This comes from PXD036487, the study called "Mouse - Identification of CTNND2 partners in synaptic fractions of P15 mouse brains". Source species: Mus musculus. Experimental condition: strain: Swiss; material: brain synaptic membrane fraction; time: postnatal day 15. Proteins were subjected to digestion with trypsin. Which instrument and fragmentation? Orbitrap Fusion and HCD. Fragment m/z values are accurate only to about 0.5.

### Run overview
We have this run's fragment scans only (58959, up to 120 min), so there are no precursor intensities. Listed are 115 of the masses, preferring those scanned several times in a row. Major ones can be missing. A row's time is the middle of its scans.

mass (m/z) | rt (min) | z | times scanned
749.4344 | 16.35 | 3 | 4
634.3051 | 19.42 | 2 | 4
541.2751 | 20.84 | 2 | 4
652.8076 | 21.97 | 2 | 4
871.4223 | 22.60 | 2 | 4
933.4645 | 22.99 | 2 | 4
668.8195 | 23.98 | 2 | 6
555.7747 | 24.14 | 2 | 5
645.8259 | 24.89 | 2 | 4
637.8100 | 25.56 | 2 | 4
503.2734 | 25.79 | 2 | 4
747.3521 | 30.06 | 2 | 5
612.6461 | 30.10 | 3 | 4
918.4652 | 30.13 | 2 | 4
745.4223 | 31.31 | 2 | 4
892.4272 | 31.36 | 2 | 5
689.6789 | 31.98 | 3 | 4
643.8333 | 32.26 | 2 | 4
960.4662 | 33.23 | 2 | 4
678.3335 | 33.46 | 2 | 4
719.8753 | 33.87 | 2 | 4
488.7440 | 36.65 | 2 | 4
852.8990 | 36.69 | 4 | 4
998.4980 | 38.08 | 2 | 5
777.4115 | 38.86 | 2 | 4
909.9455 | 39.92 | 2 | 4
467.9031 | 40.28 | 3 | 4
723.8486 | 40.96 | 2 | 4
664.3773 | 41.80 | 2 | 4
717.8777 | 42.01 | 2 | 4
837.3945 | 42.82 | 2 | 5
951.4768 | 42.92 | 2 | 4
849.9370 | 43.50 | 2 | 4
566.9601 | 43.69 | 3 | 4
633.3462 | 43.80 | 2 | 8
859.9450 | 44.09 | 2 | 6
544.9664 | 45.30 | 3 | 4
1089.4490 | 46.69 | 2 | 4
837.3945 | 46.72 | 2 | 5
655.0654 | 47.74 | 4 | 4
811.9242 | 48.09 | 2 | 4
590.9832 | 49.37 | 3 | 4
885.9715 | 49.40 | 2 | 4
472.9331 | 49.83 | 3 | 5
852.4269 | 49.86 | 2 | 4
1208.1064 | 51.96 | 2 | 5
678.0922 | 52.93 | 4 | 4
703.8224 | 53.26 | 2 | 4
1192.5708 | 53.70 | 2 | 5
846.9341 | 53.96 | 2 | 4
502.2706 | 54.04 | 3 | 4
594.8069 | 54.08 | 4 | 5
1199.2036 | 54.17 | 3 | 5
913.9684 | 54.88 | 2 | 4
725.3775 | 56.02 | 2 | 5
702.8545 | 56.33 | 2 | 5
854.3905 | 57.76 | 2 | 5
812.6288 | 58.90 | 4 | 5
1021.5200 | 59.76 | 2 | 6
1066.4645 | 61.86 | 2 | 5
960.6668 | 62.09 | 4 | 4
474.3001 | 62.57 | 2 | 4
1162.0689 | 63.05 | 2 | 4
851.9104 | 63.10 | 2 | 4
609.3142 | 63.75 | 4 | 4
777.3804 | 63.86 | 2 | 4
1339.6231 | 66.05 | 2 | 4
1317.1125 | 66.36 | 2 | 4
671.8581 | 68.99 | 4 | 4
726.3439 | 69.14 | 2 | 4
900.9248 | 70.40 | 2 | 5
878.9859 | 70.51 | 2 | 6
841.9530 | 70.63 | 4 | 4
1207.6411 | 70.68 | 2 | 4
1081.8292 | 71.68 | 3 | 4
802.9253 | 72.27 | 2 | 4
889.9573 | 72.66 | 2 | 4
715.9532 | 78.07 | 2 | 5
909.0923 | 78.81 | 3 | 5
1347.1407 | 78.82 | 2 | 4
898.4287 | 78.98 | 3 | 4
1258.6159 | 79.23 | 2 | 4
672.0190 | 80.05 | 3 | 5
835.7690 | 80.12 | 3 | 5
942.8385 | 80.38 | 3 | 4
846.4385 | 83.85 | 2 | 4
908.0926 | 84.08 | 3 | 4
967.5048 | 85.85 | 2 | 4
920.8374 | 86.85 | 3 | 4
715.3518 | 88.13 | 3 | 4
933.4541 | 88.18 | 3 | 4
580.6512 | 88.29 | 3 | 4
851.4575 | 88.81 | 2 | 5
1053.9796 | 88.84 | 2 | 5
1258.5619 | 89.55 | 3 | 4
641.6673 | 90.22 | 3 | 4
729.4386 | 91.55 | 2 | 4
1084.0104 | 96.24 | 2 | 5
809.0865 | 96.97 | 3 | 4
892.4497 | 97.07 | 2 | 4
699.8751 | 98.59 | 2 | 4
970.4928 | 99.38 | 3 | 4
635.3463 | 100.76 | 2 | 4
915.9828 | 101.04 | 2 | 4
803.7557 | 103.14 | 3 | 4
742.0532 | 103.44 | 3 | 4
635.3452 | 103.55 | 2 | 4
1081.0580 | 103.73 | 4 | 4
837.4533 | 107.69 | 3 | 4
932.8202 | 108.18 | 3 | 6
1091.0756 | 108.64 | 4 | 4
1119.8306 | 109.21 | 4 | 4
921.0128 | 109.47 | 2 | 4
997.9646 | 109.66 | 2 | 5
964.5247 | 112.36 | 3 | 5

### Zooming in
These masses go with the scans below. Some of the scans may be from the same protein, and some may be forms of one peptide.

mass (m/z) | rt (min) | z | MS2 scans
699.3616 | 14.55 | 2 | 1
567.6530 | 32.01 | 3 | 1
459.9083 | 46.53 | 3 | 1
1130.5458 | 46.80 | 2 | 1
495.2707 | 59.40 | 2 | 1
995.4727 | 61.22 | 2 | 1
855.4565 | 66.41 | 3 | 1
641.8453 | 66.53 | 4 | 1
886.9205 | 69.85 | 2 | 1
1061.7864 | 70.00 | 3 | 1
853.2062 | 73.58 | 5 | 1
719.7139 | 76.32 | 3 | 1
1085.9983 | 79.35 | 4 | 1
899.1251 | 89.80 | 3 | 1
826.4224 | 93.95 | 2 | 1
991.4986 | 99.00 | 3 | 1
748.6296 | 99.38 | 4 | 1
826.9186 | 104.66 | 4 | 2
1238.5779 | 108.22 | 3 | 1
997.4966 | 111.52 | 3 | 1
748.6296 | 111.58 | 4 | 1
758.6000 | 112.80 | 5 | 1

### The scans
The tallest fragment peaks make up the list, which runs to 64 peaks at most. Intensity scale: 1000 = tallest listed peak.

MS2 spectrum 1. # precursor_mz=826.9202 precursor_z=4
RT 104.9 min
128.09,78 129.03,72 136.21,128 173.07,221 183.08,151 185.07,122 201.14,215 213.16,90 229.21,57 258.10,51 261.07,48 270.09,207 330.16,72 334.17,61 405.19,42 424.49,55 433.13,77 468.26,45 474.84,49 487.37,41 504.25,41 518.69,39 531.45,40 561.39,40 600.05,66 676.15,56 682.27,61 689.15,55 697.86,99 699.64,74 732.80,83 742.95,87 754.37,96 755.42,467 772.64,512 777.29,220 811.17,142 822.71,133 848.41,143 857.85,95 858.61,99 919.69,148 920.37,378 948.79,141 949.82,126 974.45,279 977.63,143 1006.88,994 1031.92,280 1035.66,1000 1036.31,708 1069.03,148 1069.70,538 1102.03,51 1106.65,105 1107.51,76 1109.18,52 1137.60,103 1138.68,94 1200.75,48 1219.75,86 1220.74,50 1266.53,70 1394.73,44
Peptide: VTSPYWEERIFYLLLQECSVTDKQTQK (confidence 99%)
From: Ubiquitin carboxyl-terminal hydrolase CYLD (Cyld, Q80TQ2)
Annotated peaks:
504.25,y4
848.41,y7
1137.60,y10
1266.53,y11
1394.73,y12
697.86,y12(2+)
754.37,y13(2+)
811.17,y14(2+)
948.79,y16(2+)
682.27,y17(3+)
857.85,y21(3+)
1006.88,y24(3+)
1035.66,y25(3+)
1069.70,y26(3+)
201.14,b2
258.10,y2-17
487.37,y4-17
858.61,y15-18(2+)
183.08,b2-18
270.09,b3-18
173.07,a2
974.45,b8-18 or y23(3+)
822.71,precursor-18(4+)
136.21,Y immonium
1138.68,y10 isotope

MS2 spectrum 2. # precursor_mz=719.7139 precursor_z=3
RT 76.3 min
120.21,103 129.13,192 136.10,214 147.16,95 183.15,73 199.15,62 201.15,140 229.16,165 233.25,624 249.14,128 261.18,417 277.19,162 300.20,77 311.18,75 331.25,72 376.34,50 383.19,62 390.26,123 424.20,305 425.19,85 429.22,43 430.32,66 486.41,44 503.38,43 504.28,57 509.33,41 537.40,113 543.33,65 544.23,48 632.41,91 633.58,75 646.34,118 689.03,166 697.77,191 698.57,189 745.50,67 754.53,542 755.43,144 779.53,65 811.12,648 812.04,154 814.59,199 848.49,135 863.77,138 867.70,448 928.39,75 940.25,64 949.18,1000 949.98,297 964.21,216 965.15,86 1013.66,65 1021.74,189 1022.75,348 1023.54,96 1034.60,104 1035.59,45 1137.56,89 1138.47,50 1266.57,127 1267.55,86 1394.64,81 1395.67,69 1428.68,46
Relative to scan 1, this peptide measures about 1147.53 Da lighter. Shared peaks include scan 1's y7, y10, y11, y12, y12(2+), y13(2+), y14(2+) and y16(2+).
Peptide: IFYLLLQECSVTDKQTQK (confidence 99%)
From: Ubiquitin carboxyl-terminal hydrolase CYLD (Cyld, Q80TQ2)
Annotated peaks:
147.16,y1
376.34,y3
504.28,y4
632.41,y5
848.49,y7
1034.60,y9
1137.56,y10
1266.57,y11
1394.64,y12
697.77,y12(2+)
754.53,y13(2+)
503.38,y13(3+)
811.12,y14(2+)
867.70,y15(2+)
949.18,y16(2+)
1022.75,y17(2+)
261.18,b2
424.20,b3
537.40,b4
129.13,y1-18
486.41,y4-18
689.03,y12-18(2+)
1013.66,y17-18(2+)
646.34,b11-18(2+)
233.25,a2
120.21,F immonium
136.10,Y immonium
425.19,b3 isotope
1035.59,y9 isotope
1138.47,y10 isotope
1267.55,y11 isotope
1395.67,y12 isotope

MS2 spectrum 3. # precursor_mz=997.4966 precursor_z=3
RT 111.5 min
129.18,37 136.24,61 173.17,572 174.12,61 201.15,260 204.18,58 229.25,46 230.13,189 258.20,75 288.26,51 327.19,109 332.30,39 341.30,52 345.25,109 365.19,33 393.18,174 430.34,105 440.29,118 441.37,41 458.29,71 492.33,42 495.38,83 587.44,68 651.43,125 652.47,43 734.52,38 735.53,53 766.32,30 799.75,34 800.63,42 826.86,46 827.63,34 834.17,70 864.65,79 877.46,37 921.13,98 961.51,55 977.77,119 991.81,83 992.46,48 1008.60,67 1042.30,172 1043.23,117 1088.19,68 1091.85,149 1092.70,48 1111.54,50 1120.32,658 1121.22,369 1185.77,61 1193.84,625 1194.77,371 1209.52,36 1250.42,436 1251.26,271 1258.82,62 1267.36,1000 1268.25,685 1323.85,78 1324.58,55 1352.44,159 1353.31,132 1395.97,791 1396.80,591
Peptide: TVSGIFFGVELLEEGRGQGFTDGVYQGK (confidence 90%)
From: Ubiquitin carboxyl-terminal hydrolase CYLD (Cyld, Q80TQ2)
Annotated peaks:
204.18,y2
332.30,y3
495.38,y4
651.43,y6
766.32,y7
735.53,y14(2+)
864.65,y16(2+)
921.13,y17(2+)
977.77,y18(2+)
1042.30,y19(2+)
1091.85,y20(2+)
1120.32,y21(2+)
1193.84,y22(2+)
1267.36,y23(2+)
1323.85,y24(2+)
1352.44,y25(2+)
1395.97,y26(2+)
201.15,b2
288.26,b3
345.25,b4
458.29,b5
129.18,y1-18
327.19,b4-18
440.29,b5-18
587.44,b6-18
734.52,b7-18
173.17,a2
430.34,a5
991.81,precursor-18(3+)
136.24,Y immonium
441.37,b5-18 isotope
652.47,y6 isotope

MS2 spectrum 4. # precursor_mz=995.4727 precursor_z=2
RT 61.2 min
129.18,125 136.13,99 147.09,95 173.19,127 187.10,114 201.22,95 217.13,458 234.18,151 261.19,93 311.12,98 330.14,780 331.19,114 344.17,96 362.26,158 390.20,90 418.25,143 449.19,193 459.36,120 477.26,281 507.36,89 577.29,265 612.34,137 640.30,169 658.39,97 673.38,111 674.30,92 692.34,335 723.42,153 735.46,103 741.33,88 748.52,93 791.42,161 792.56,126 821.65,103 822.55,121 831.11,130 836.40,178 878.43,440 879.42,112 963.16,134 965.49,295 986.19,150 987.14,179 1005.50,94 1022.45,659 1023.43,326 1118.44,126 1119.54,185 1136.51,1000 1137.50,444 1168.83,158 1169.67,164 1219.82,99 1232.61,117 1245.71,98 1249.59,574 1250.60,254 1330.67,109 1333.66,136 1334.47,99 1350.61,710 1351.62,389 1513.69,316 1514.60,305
Peptide: SELFYTLNGSSVDSQQSK (confidence 99%)
From: Ubiquitin carboxyl-terminal hydrolase CYLD (Cyld, Q80TQ2)
Annotated peaks:
147.09,y1
234.18,y2
362.26,y3
577.29,y5
692.34,y6
791.42,y7
878.43,y8
965.49,y9
1022.45,y10
1136.51,y11
1249.59,y12
1350.61,y13
1513.69,y14
831.11,y15(2+)
217.13,b2
330.14,b3
477.26,b4
640.30,b5
741.33,b6
129.18,y1-18
344.17,y3-18
1119.54,y11-17
1232.61,y12-17
1333.66,y13-17
748.52,y14-18(2+)
459.36,b4-18
723.42,b6-18
836.40,b7-18
449.19,a4
612.34,a5
136.13,Y immonium
879.42,y8 isotope
1023.43,y10 isotope
1137.50,y11 isotope
1250.60,y12 isotope
1334.47,y13-17 isotope
1351.62,y13 isotope
1514.60,y14 isotope

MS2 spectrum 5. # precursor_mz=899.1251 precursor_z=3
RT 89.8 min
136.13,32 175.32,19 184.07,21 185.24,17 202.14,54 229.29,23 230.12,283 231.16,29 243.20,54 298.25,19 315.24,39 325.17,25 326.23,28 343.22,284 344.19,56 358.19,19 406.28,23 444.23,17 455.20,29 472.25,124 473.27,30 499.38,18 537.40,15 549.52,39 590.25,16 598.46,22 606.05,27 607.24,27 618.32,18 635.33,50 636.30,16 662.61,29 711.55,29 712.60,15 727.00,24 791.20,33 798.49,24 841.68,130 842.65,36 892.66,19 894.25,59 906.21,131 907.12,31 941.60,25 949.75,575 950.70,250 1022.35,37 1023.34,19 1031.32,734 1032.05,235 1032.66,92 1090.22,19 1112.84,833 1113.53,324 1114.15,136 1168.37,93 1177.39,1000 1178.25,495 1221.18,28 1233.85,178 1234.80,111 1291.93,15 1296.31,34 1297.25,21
Peptide: NDIEYYSETQELLRTEIVNPLR (confidence 99%)
From: Ubiquitin carboxyl-terminal hydrolase CYLD (Cyld, Q80TQ2)
Annotated peaks:
499.38,y4
598.46,y5
711.55,y6
941.60,y8
549.52,y9(2+)
606.05,y10(2+)
662.61,y11(2+)
727.00,y12(2+)
841.68,y14(2+)
906.21,y15(2+)
949.75,y16(2+)
1031.32,y17(2+)
1112.84,y18(2+)
1177.39,y19(2+)
1233.85,y20(2+)
230.12,b2
343.22,b3
472.25,b4
635.33,b5
798.49,b6
1168.37,y19-18(2+)
325.17,b3-18
326.23,b3-17
455.20,b4-17
202.14,a2
315.24,a3
136.13,Y immonium
473.27,b4 isotope
636.30,b5 isotope
712.60,y6 isotope

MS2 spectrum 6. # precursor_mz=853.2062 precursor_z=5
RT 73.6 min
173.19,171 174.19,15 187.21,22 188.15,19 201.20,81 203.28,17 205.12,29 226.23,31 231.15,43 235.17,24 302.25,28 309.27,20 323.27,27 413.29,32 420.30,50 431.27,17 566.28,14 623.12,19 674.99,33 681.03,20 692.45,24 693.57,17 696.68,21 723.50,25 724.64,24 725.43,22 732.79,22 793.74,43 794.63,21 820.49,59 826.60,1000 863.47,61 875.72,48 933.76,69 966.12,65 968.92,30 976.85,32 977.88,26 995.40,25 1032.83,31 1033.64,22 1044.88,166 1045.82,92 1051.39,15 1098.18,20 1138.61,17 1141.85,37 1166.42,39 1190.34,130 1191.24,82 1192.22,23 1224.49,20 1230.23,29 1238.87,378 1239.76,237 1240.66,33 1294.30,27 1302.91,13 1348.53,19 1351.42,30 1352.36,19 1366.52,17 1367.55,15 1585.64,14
Peptide: SLTEMSSDFGHSSPPPQPPSMNSLSSENRFHSLPFSLTK picked at isotope +1 (confidence 85%)
From: Ubiquitin carboxyl-terminal hydrolase CYLD (Cyld, Q80TQ2)
Annotated peaks:
692.45,y6
1098.18,y19(2+)
1141.85,y20(2+)
1190.34,y21(2+)
1238.87,y22(2+)
1351.42,y24(2+)
201.20,b2
302.25,b3
1366.52,b13
231.15,y2-17
413.29,b4-18
173.19,a2
1367.55,b13 isotope

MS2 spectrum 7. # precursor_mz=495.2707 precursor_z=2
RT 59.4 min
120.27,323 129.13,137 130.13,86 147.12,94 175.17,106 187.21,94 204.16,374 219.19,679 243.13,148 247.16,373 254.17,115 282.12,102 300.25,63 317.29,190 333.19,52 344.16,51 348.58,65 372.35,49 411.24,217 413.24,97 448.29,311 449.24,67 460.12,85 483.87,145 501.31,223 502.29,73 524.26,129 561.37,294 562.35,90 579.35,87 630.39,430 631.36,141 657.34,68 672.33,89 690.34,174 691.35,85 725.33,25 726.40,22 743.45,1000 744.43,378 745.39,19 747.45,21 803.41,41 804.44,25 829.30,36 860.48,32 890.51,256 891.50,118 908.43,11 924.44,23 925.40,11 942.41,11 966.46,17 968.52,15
Peptide: EGLEIMIGK (confidence 99%)
From: Ubiquitin carboxyl-terminal hydrolase CYLD (Cyld, Q80TQ2)
Annotated peaks:
147.12,y1
204.16,y2
317.29,y3
448.29,y4
561.37,y5
690.34,y6
803.41,y7
860.48,y8
129.13,y1-18
672.33,y6-18
282.12,b3-18
411.24,b4-18
524.26,b5-18
187.21,b2 or y2-17
449.24,y4 isotope
562.35,y5 isotope
691.35,y6 isotope
804.44,y7 isotope

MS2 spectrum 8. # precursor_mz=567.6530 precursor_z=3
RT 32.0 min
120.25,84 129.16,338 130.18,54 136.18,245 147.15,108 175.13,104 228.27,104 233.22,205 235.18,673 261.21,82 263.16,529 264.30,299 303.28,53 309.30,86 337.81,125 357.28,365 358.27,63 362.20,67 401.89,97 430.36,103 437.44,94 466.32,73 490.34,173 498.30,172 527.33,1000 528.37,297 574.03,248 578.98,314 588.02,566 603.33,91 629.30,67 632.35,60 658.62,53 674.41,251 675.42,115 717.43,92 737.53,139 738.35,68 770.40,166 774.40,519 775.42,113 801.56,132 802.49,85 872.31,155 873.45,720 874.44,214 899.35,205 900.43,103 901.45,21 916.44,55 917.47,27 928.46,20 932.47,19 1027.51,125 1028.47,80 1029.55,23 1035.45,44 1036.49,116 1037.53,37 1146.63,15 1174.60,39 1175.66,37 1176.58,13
Peptide: VQLRSGEEKFPGVVR (confidence 99%)
From: Ubiquitin carboxyl-terminal hydrolase CYLD (Cyld, Q80TQ2)
Annotated peaks:
175.13,y1
430.36,y4
527.33,y5
674.41,y6
401.89,y7(2+)
466.32,y8(2+)
737.53,y13(2+)
801.56,y14(2+)
770.40,b7
899.35,b8
1027.51,b9
1174.60,b10
588.02,b10(2+)
578.98,b10-18(2+)
528.37,y5 isotope
675.42,y6 isotope
900.43,b8 isotope
1028.47,b9 isotope

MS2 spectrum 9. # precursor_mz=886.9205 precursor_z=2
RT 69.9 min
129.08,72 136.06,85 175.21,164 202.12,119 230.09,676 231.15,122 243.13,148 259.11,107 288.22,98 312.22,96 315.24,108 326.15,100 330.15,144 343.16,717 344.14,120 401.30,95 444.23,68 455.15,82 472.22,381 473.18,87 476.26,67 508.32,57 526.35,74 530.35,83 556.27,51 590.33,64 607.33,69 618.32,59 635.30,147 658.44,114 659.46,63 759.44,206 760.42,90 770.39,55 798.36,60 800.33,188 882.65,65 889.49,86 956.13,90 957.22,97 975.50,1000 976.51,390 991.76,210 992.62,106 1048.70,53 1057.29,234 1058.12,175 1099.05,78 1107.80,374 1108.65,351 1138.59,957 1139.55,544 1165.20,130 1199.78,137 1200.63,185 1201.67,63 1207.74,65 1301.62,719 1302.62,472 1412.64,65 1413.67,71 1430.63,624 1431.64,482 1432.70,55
Compared with scan 5, the neutral mass is about 922.53 Da lighter. Recurring here: scan 5's b2, b3, b4, b5 and b6.
Peptide: NDIEYYSETQELLR (confidence 99%)
From: Ubiquitin carboxyl-terminal hydrolase CYLD (Cyld, Q80TQ2)
Annotated peaks:
175.21,y1
288.22,y2
401.30,y3
530.35,y4
658.44,y5
759.44,y6
975.50,y8
1138.59,y9
1301.62,y10
1430.63,y11
230.09,b2
343.16,b3
472.22,b4
635.30,b5
798.36,b6
1412.64,y11-18
1413.67,y11-17
326.15,b3-17
455.15,b4-17
618.32,b5-17
202.12,a2
315.24,a3
444.23,a4
607.33,a5
770.39,a6
136.06,Y immonium
473.18,b4 isotope
659.46,y5 isotope
760.42,y6 isotope
976.51,y8 isotope
1139.55,y9 isotope
1302.62,y10 isotope
1431.64,y11 isotope

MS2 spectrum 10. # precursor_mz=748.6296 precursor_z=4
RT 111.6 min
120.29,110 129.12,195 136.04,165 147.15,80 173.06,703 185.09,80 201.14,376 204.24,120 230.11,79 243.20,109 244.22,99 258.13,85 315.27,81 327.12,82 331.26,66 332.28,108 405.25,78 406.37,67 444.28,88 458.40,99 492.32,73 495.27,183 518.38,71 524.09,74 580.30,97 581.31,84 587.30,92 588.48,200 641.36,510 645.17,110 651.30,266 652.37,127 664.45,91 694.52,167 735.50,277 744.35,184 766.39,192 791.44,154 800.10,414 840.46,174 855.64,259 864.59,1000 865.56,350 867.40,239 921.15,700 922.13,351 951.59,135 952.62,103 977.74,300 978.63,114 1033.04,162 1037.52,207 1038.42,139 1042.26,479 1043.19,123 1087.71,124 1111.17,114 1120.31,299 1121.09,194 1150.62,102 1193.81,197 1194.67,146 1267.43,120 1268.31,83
Peptide: TVSGIFFGVELLEEGRGQGFTDGVYQGK picked at isotope +1 (confidence 99%)
From: Ubiquitin carboxyl-terminal hydrolase CYLD (Cyld, Q80TQ2)
Annotated peaks:
147.15,y1
204.24,y2
332.28,y3
495.27,y4
651.30,y6
766.39,y7
867.40,y8
735.50,y14(2+)
800.10,y15(2+)
864.59,y16(2+)
921.15,y17(2+)
977.74,y18(2+)
1042.26,y19(2+)
1120.31,y21(2+)
1193.81,y22(2+)
1267.43,y23(2+)
201.14,b2
458.40,b5
230.11,b5(2+)
405.25,b8(2+)
1037.52,b10
1150.62,b11
129.12,y1-18
1033.04,y19-18(2+)
1111.17,y21-18(2+)
327.12,b4-18
587.30,b6-18
951.59,b18-18(2+)
173.06,a2
136.04,Y immonium
652.37,y6 isotope
1038.42,b10 isotope

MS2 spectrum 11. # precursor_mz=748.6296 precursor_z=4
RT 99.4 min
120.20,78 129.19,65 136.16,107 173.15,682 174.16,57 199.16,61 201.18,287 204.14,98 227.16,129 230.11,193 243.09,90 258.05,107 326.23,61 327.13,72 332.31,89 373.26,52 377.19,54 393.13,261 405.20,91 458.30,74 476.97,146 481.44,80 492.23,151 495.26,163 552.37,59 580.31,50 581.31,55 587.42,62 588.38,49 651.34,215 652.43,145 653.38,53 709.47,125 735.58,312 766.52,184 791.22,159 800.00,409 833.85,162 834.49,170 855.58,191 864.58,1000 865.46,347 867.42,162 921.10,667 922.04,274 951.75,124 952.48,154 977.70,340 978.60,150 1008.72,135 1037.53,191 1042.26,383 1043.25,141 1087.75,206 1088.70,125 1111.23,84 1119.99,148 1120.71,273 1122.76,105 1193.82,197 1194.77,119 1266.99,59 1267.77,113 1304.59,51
Peptide: TVSGIFFGVELLEEGRGQGFTDGVYQGK picked at isotope +1 (confidence 99%)
From: Ubiquitin carboxyl-terminal hydrolase CYLD (Cyld, Q80TQ2)
Annotated peaks:
204.14,y2
332.31,y3
495.26,y4
651.34,y6
326.23,y6(2+)
766.52,y7
867.42,y8
735.58,y14(2+)
800.00,y15(2+)
864.58,y16(2+)
921.10,y17(2+)
977.70,y18(2+)
1042.26,y19(2+)
1119.99,y21(2+)
1193.82,y22(2+)
1266.99,y23(2+)
201.18,b2
458.30,b5
405.20,b8(2+)
1037.53,b10
129.19,y1-18
855.58,y16-18(2+)
1111.23,y21-18(2+)
327.13,b4-18
587.42,b6-18
173.15,a2
120.20,F immonium
136.16,Y immonium

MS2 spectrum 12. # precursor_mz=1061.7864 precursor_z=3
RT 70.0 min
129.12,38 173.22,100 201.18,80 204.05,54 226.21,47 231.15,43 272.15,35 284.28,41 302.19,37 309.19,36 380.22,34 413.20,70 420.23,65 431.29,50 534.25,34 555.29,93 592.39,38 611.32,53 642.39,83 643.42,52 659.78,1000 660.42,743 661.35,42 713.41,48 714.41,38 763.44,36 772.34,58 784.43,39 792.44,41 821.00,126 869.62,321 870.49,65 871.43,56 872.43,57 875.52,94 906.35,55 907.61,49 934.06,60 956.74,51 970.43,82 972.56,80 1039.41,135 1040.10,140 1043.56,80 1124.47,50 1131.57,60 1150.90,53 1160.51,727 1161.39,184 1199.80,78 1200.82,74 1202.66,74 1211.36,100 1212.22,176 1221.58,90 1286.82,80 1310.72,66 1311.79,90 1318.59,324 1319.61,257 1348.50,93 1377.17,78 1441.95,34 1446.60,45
Peptide: SLTEMSSDFGHSS[Phospho]PPPQPPSMNSLSSENR (confidence 55%); SLTEMSSDFGHS[Phospho]SPPPQPPSMNSLSSENR (confidence 15%); SLTEMSS[Phospho]DFGHSSPPPQPPSMNSLSSENR (confidence 15%); SLTEMS[Phospho]SDFGHSSPPPQPPSMNSLSSENR (confidence 10%)
From: Ubiquitin carboxyl-terminal hydrolase CYLD (Cyld, Q80TQ2)
Annotated peaks for the first candidate:
592.39,y5
792.44,y7
906.35,y8
1124.47,y10
1221.58,y11
611.32,y11(2+)
1318.59,y12
659.78,y12(2+)
1311.79,y24(2+)
1377.17,y25(2+)
1441.95,y26(2+)
201.18,b2
302.19,b3
431.29,b4
272.15,y2-17
284.28,b3-18
413.20,b4-18
1348.50,b13-98
173.22,a2
534.25,a5
970.43,a9
821.00,b15(2+) or y15(2+)
869.62,y16(2+) or b16(2+)
1319.61,y12 isotope

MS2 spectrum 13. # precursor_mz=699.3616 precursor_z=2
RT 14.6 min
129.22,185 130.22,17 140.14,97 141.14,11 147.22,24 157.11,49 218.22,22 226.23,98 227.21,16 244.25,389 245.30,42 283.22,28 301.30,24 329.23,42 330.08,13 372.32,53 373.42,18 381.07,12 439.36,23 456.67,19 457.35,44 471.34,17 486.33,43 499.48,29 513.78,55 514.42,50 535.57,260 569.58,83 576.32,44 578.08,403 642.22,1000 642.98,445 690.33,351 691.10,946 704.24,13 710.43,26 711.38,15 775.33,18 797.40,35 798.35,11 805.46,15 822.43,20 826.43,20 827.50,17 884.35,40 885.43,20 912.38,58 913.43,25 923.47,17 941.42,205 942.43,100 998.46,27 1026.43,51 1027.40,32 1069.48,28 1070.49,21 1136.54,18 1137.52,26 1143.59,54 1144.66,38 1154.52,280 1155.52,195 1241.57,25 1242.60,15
Peptide: GVGDKGSSSHNKPK (confidence 99%)
From: Ubiquitin carboxyl-terminal hydrolase CYLD (Cyld, Q80TQ2)
Annotated peaks:
147.22,y1
244.25,y2
372.32,y3
710.43,y6
797.40,y7
941.42,y9
1069.48,y10
535.57,y10(2+)
1241.57,y12
157.11,b2
329.23,b4
457.35,b5
514.42,b6
775.33,b9
912.38,b10
1026.43,b11
1154.52,b12
578.08,b12(2+)
226.23,y2-18
140.14,b2-17
439.36,b5-18
1137.52,b12-17
998.46,a11
129.22,a2 or y1-18
690.33,precursor-18(2+)
373.42,y3 isotope
711.38,y6 isotope
798.35,y7 isotope
913.43,b10 isotope
942.43,y9 isotope
1027.40,b11 isotope
1070.49,y10 isotope
1155.52,b12 isotope
1242.60,y12 isotope

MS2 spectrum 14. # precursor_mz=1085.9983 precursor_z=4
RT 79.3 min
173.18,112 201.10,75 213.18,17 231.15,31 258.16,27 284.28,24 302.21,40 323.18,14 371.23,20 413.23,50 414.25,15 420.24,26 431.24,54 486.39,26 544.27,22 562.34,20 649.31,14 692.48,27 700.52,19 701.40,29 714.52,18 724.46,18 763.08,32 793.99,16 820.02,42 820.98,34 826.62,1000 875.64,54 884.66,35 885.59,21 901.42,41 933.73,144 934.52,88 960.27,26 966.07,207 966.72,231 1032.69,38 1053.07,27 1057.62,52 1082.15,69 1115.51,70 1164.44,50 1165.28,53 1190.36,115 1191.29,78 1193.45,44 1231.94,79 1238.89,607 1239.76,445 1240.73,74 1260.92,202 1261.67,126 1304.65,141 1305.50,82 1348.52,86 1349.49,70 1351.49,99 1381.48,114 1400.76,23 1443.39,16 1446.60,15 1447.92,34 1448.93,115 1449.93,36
Peptide: SLTEMSSDFGHSS[Phospho]PPPQPPSMNSLSSENRFHSLPFSLTK (confidence 50%); SLTEMSS[Phospho]DFGHSSPPPQPPSMNSLSSENRFHSLPFSLTK (confidence 15%); SLTEMSSDFGHS[Phospho]SPPPQPPSMNSLSSENRFHSLPFSLTK (confidence 15%)
From: Ubiquitin carboxyl-terminal hydrolase CYLD (Cyld, Q80TQ2), if the peptide is right
Annotated peaks for the first candidate:
692.48,y6
1032.69,y18(2+)
1190.36,y21(2+)
1238.89,y22(2+)
1351.49,y24(2+)
966.07,y26(3+)
1260.92,y34(3+)
1304.65,y35(3+)
201.10,b2
302.21,b3
562.34,b5
649.31,b6
231.15,y2-17
284.28,b3-18
413.23,b4-18
544.27,b5-18
1261.67,b12-18
1348.52,b13-98
884.66,b17-98(2+)
173.18,a2
933.73,y25(3+) or b17(2+)
414.25,b4-18 isotope
1349.49,b13-98 isotope

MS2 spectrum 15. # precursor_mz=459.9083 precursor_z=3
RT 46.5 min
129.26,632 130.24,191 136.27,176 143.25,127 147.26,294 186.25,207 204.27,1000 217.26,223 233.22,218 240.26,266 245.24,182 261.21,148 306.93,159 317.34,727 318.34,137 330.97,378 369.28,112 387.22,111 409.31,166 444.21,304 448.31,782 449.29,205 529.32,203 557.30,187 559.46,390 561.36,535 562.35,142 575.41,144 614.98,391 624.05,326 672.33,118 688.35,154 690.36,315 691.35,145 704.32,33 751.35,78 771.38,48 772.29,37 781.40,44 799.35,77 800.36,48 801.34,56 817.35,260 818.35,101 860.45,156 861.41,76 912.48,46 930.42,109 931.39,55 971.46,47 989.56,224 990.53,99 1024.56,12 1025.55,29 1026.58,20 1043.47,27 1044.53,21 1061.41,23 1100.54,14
Against scan 7, the neutral mass is about 388.18 Da heavier. Recurring here: that scan's y1, y2, y3, y4, y5, y6 and y8.
Peptide: MEKEGLEIMIGK (confidence 99%)
From: Ubiquitin carboxyl-terminal hydrolase CYLD (Cyld, Q80TQ2)
Annotated peaks:
147.26,y1
204.27,y2
317.34,y3
448.31,y4
561.36,y5
690.36,y6
860.45,y8
989.56,y9
559.46,y10(2+)
624.05,y11(2+)
261.21,b2
575.41,b5
688.35,b6
817.35,b7
409.31,b7(2+)
930.42,b8
1061.41,b9
129.26,y1-18
971.46,y9-18
614.98,y11-18(2+)
557.30,b5-18
799.35,b7-18
912.48,b8-18
1043.47,b9-18
233.22,a2
186.25,y2-18 or b3-18(2+)
449.29,y4 isotope
562.35,y5 isotope
691.35,y6 isotope
818.35,b7 isotope
861.41,y8 isotope
931.39,b8 isotope
990.53,y9 isotope

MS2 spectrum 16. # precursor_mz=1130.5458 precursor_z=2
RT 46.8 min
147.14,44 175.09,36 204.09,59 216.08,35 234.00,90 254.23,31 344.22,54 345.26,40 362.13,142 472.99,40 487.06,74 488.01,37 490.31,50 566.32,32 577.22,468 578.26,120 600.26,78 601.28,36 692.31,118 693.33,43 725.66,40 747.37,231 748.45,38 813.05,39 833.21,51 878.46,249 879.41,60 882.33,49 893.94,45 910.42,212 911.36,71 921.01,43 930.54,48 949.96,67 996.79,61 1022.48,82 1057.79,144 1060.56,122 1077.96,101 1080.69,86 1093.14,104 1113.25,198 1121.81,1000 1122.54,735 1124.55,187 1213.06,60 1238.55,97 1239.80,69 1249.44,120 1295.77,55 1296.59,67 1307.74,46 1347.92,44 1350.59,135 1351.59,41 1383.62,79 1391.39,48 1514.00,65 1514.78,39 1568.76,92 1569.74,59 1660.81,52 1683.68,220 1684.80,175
Relative to scan 4, this peptide measures about 270.15 Da heavier. Shared peaks include scan 4's y2, y3, y5, y6, y8, y10, y12 and y13. Moved by the same mass: that scan's b2 to 487.06 (b4 here), b3 to 600.26 (b5 here), b4 to 747.37 (b6 here), b5 to 910.42 (b7 here).
Peptide: NRSELFYTLNGSSVDSQQSK (confidence 99%)
From: Ubiquitin carboxyl-terminal hydrolase CYLD (Cyld, Q80TQ2)
Annotated peaks:
147.14,y1
234.00,y2
362.13,y3
490.31,y4
577.22,y5
692.31,y6
878.46,y8
1022.48,y10
1249.44,y12
1350.59,y13
1660.81,y15
487.06,b4
600.26,b5
747.37,b6
910.42,b7
1124.55,b9
1238.55,b10
1295.77,b11
1568.76,b14
1683.68,b15
949.96,b17(2+)
1057.79,b19(2+)
216.08,y2-18
344.22,y3-18
254.23,b2-17
882.33,a7
1121.81,precursor-18(2+)
578.26,y5 isotope
601.28,b5 isotope
693.33,y6 isotope
748.45,b6 isotope
879.41,y8 isotope
911.36,b7 isotope
1351.59,y13 isotope
1569.74,b14 isotope
1684.80,b15 isotope

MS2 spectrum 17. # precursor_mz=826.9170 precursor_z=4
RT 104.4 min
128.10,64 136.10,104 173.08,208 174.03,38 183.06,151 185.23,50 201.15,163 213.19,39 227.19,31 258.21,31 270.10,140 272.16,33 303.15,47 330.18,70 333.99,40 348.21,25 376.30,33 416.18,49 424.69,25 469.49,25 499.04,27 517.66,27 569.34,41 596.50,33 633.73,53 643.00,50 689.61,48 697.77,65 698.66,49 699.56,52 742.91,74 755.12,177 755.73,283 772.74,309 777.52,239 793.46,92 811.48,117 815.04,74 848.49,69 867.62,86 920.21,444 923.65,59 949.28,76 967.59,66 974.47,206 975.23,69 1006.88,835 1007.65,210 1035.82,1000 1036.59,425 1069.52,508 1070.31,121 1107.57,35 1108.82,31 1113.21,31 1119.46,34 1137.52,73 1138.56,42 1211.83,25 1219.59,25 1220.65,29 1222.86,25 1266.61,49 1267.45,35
The same precursor as scan 1 and at about the same time. Recurring here: that scan's b2, y7, y10, y11, y16(2+), y24(3+), y25(3+) and y26(3+).
Peptide: VTSPYWEERIFYLLLQECSVTDKQTQK (confidence 99%)
From: Ubiquitin carboxyl-terminal hydrolase CYLD (Cyld, Q80TQ2)
Annotated peaks:
376.30,y3
848.49,y7
424.69,y7(2+)
1137.52,y10
569.34,y10(2+)
1266.61,y11
867.62,y15(2+)
949.28,y16(2+)
920.21,y22(3+)
1006.88,y24(3+)
1035.82,y25(3+)
1069.52,y26(3+)
201.15,b2
258.21,y2-17
1119.46,y10-18
183.06,b2-18
270.10,b3-18
777.52,b12-18(2+)
173.08,a2
974.47,b8-18 or y23(3+)
136.10,Y immonium
1138.56,y10 isotope
1267.45,y11 isotope

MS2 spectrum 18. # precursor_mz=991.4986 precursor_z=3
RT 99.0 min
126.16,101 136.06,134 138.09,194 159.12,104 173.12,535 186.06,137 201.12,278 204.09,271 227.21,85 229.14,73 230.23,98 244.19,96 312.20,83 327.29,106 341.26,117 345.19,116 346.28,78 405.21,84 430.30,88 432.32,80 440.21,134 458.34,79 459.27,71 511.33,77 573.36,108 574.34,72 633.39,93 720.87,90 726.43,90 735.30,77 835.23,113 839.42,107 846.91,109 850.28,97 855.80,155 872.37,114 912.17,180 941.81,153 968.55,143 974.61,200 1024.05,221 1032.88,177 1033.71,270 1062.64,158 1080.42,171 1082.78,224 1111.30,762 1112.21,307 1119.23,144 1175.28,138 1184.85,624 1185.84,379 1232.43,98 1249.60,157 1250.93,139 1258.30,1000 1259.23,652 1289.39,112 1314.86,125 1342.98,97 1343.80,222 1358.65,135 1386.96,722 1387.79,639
Peptide: TVSGIFFGVELLEEGRGQGFTD[Dehydrated]GVYQGK (confidence 40%); TVSGIFFGVELLEEGRGQGFT[Dehydrated]DGVYQGK (confidence 15%); TVSGIFFGVELLE[Dehydrated]EGRGQGFTDGVYQGK (confidence 10%); TVSGIFFGVELLEE[Dehydrated]GRGQGFTDGVYQGK (confidence 10%)
From: Ubiquitin carboxyl-terminal hydrolase CYLD (Cyld, Q80TQ2), if the peptide is right
Annotated peaks for the first candidate:
204.09,y2
726.43,y14(2+)
855.80,y16(2+)
912.17,y17(2+)
968.55,y18(2+)
1032.88,y19(2+)
1082.78,y20(2+)
1111.30,y21(2+)
1184.85,y22(2+)
1258.30,y23(2+)
839.42,y23(3+)
1314.86,y24(2+)
1342.98,y25(2+)
1386.96,y26(2+)
201.12,b2
345.19,b4
458.34,b5
1062.64,b20(2+)
186.06,y2-18
633.39,y6-18
1024.05,y19-18(2+)
440.21,b5-18
173.12,a2
430.30,a5
136.06,Y immonium

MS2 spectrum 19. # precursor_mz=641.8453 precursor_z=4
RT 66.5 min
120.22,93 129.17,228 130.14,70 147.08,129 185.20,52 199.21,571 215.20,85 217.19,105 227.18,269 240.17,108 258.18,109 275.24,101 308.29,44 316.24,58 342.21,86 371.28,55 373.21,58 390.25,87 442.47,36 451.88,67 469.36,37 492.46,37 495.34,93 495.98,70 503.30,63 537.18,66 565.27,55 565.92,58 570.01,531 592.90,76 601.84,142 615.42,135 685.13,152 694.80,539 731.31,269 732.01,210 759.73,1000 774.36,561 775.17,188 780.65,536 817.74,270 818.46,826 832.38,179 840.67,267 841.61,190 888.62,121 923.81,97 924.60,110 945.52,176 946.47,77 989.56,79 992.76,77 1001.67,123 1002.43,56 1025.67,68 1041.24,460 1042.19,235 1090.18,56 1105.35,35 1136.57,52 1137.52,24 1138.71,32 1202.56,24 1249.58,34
Peptide: ILEQPHAVLFVDEKDVVEINEK (confidence 99%)
From: Ubiquitin carboxyl-terminal hydrolase CYLD (Cyld, Q80TQ2)
Annotated peaks:
147.08,y1
390.25,y3
503.30,y4
731.31,y6
945.52,y8
1202.56,y10
601.84,y10(2+)
923.81,y16(2+)
992.76,y17(2+)
1041.24,y18(2+)
694.80,y18(3+)
1105.35,y19(2+)
227.18,b2
1001.67,b9
129.17,y1-18
258.18,y2-18
373.21,y3-17
199.21,a2
615.42,b11-18(2+) or y5-17
888.62,y15(2+) or b8
120.22,F immonium
946.47,y8 isotope

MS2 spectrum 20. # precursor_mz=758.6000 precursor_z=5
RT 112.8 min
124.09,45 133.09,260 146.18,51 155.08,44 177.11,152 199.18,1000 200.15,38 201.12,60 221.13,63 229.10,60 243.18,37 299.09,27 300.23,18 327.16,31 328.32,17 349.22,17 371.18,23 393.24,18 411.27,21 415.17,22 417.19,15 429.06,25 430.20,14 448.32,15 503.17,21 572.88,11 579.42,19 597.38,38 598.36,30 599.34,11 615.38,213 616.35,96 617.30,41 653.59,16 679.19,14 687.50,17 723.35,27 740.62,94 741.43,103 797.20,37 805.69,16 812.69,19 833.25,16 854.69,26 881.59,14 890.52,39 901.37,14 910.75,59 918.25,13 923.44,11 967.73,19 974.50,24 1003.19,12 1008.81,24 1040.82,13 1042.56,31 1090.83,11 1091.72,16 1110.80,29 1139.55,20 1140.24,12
Peptide: VEAASGFTSEEKDPEEFLNILFHDILRVEPLLK picked at isotope +3 (confidence 85%)
From: Ubiquitin carboxyl-terminal hydrolase CYLD (Cyld, Q80TQ2)
Annotated peaks:
854.69,y7
740.62,y12(2+)
797.20,y13(2+)
910.75,y15(2+)
1008.81,y25(3+)
1139.55,y29(3+)
229.10,b2
371.18,b4
243.18,y2-17
177.11,b4-18(2+)
201.12,a2

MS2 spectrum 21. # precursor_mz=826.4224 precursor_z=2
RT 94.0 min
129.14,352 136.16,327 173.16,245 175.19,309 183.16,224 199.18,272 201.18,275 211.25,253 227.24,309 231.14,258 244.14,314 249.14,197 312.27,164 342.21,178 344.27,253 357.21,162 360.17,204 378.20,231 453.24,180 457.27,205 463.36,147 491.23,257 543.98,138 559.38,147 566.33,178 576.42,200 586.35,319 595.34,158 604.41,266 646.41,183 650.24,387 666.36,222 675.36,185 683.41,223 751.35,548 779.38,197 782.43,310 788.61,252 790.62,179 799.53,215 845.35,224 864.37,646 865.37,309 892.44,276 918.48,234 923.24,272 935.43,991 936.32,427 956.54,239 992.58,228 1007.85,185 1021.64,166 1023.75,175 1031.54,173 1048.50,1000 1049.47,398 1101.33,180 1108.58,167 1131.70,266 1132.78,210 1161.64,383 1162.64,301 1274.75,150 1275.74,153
Peptide: FTELLLAITNCEER (confidence 99%)
From: Ubiquitin carboxyl-terminal hydrolase CYLD (Cyld, Q80TQ2)
Annotated peaks:
175.19,y1
650.24,y5
751.35,y6
864.37,y7
935.43,y8
1048.50,y9
1161.64,y10
1274.75,y11
249.14,b2
378.20,b3
491.23,b4
604.41,b5
788.61,b7
231.14,b2-18
360.17,b3-18
586.35,b5-18
463.36,a4
576.42,a5
865.37,y7 isotope
936.32,y8 isotope
1049.47,y9 isotope
1162.64,y10 isotope

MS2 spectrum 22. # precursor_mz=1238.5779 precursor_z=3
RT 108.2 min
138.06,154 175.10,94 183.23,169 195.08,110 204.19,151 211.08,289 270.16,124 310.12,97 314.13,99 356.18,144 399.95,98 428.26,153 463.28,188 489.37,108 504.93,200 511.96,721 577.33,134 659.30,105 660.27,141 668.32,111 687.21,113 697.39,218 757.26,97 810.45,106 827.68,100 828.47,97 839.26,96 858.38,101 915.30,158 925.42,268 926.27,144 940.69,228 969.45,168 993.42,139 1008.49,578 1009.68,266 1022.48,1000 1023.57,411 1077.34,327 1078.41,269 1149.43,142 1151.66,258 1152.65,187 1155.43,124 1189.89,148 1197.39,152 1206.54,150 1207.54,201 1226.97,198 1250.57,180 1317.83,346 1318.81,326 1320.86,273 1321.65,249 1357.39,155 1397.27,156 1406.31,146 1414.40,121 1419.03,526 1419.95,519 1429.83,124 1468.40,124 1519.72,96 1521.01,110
Peptide: LELIEDDDNGLESDFAGPGDTMQVEPPPLEINSR picked at isotope +1 (confidence 75%); LELIEDDDN[Deamidated]GLESDFAGPGDTMQVEPPPLEINSR (confidence 15%)
From: Ubiquitin carboxyl-terminal hydrolase CYLD (Cyld, Q80TQ2)
Annotated peaks for the first candidate:
175.10,y1
489.37,y4
925.42,y8
1022.48,y9
511.96,y9(2+)
1151.66,y10
1250.57,y11
940.69,y17(2+)
969.45,y18(2+)
356.18,b3
810.45,y7-18 or b7-18
926.27,y8 isotope
1023.57,y9 isotope
1152.65,y10 isotope

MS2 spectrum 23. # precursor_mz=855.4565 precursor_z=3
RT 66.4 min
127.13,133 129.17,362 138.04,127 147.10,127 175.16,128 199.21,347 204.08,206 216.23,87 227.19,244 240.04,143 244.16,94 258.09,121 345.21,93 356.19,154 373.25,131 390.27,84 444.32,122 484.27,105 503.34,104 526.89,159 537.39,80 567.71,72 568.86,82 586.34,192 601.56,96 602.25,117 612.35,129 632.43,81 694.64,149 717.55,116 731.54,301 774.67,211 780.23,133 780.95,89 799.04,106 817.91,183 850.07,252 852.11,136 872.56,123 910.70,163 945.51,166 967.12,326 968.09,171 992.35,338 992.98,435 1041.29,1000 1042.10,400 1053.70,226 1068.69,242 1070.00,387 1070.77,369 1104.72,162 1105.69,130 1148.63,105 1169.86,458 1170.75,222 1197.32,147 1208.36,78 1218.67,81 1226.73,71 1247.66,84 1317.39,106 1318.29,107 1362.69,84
Same neutral mass as scan 19, at another charge and at about the same time. The peaks in common include scan 19's y1, y3, y4, y6, y8, y17(2+), y18(2+) and y18(3+).
Peptide: ILEQPHAVLFVDEKDVVEINEK (confidence 99%)
From: Ubiquitin carboxyl-terminal hydrolase CYLD (Cyld, Q80TQ2)
Annotated peaks:
147.10,y1
390.27,y3
503.34,y4
632.43,y5
731.54,y6
945.51,y8
537.39,y9(2+)
992.98,y17(2+)
1041.29,y18(2+)
694.64,y18(3+)
1169.86,y20(2+)
780.23,y20(3+)
817.91,y21(3+)
227.19,b2
356.19,b3
484.27,b4
1148.63,b10
1247.66,b11
1362.69,b12
612.35,b16(3+)
967.12,b17(2+)
129.17,y1-18
258.09,y2-18
373.25,y3-17
199.21,a2

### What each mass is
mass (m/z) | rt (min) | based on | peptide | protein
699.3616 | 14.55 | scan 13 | GVGDKGSSSHNKPK | Cyld
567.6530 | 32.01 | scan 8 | VQLRSGEEKFPGVVR | Cyld
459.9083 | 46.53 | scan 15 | MEKEGLEIMIGK | Cyld
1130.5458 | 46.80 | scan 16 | NRSELFYTLNGSSVDSQQSK | Cyld
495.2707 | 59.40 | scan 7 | EGLEIMIGK | Cyld
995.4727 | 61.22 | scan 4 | SELFYTLNGSSVDSQQSK | Cyld
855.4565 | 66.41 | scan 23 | ILEQPHAVLFVDEKDVVEINEK | Cyld
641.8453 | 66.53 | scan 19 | ILEQPHAVLFVDEKDVVEINEK | Cyld
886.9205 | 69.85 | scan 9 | NDIEYYSETQELLR | Cyld
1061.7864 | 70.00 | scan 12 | SLTEMSSDFGHSS[Phospho]PPPQPPSMNSLSSENR (site uncertain) | Cyld
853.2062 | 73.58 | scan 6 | SLTEMSSDFGHSSPPPQPPSMNSLSSENRFHSLPFSLTK picked at isotope +1 | Cyld
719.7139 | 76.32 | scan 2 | IFYLLLQECSVTDKQTQK | Cyld
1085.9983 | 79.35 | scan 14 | SLTEMSSDFGHSS[Phospho]PPPQPPSMNSLSSENRFHSLPFSLTK (uncertain) | Cyld, if the peptide is right
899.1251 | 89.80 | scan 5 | NDIEYYSETQELLRTEIVNPLR | Cyld
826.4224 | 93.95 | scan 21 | FTELLLAITNCEER | Cyld
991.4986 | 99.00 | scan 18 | TVSGIFFGVELLEEGRGQGFTD[Dehydrated]GVYQGK (only a guess) | Cyld, if the peptide is right
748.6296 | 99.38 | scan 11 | TVSGIFFGVELLEEGRGQGFTDGVYQGK picked at isotope +1 | Cyld
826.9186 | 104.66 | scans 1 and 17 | VTSPYWEERIFYLLLQECSVTDKQTQK | Cyld
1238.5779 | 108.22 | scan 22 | LELIEDDDNGLESDFAGPGDTMQVEPPPLEINSR picked at isotope +1 (uncertain) | Cyld
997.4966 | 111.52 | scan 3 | TVSGIFFGVELLEEGRGQGFTDGVYQGK | Cyld
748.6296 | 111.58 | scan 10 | TVSGIFFGVELLEEGRGQGFTDGVYQGK picked at isotope +1 | Cyld
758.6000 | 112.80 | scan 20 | VEAASGFTSEEKDPEEFLNILFHDILRVEPLLK picked at isotope +3 | Cyld

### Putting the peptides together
- Scans 1, 2, 3, 4, 5, 6, 7, 8, 9, 10, 11, 12, 13, 15, 16, 17, 19, 20, 21, 22 and 23: 17 peptides of Ubiquitin carboxyl-terminal hydrolase CYLD (Cyld, Q80TQ2). These scans cover residues 11-37, 74-109, 133-147, 157-184, 202-235, 322-335, 347-366, 383-421, 575-586, 624-645 and 665-697 of its 952 residues. Scans 14 and 18 may belong here too.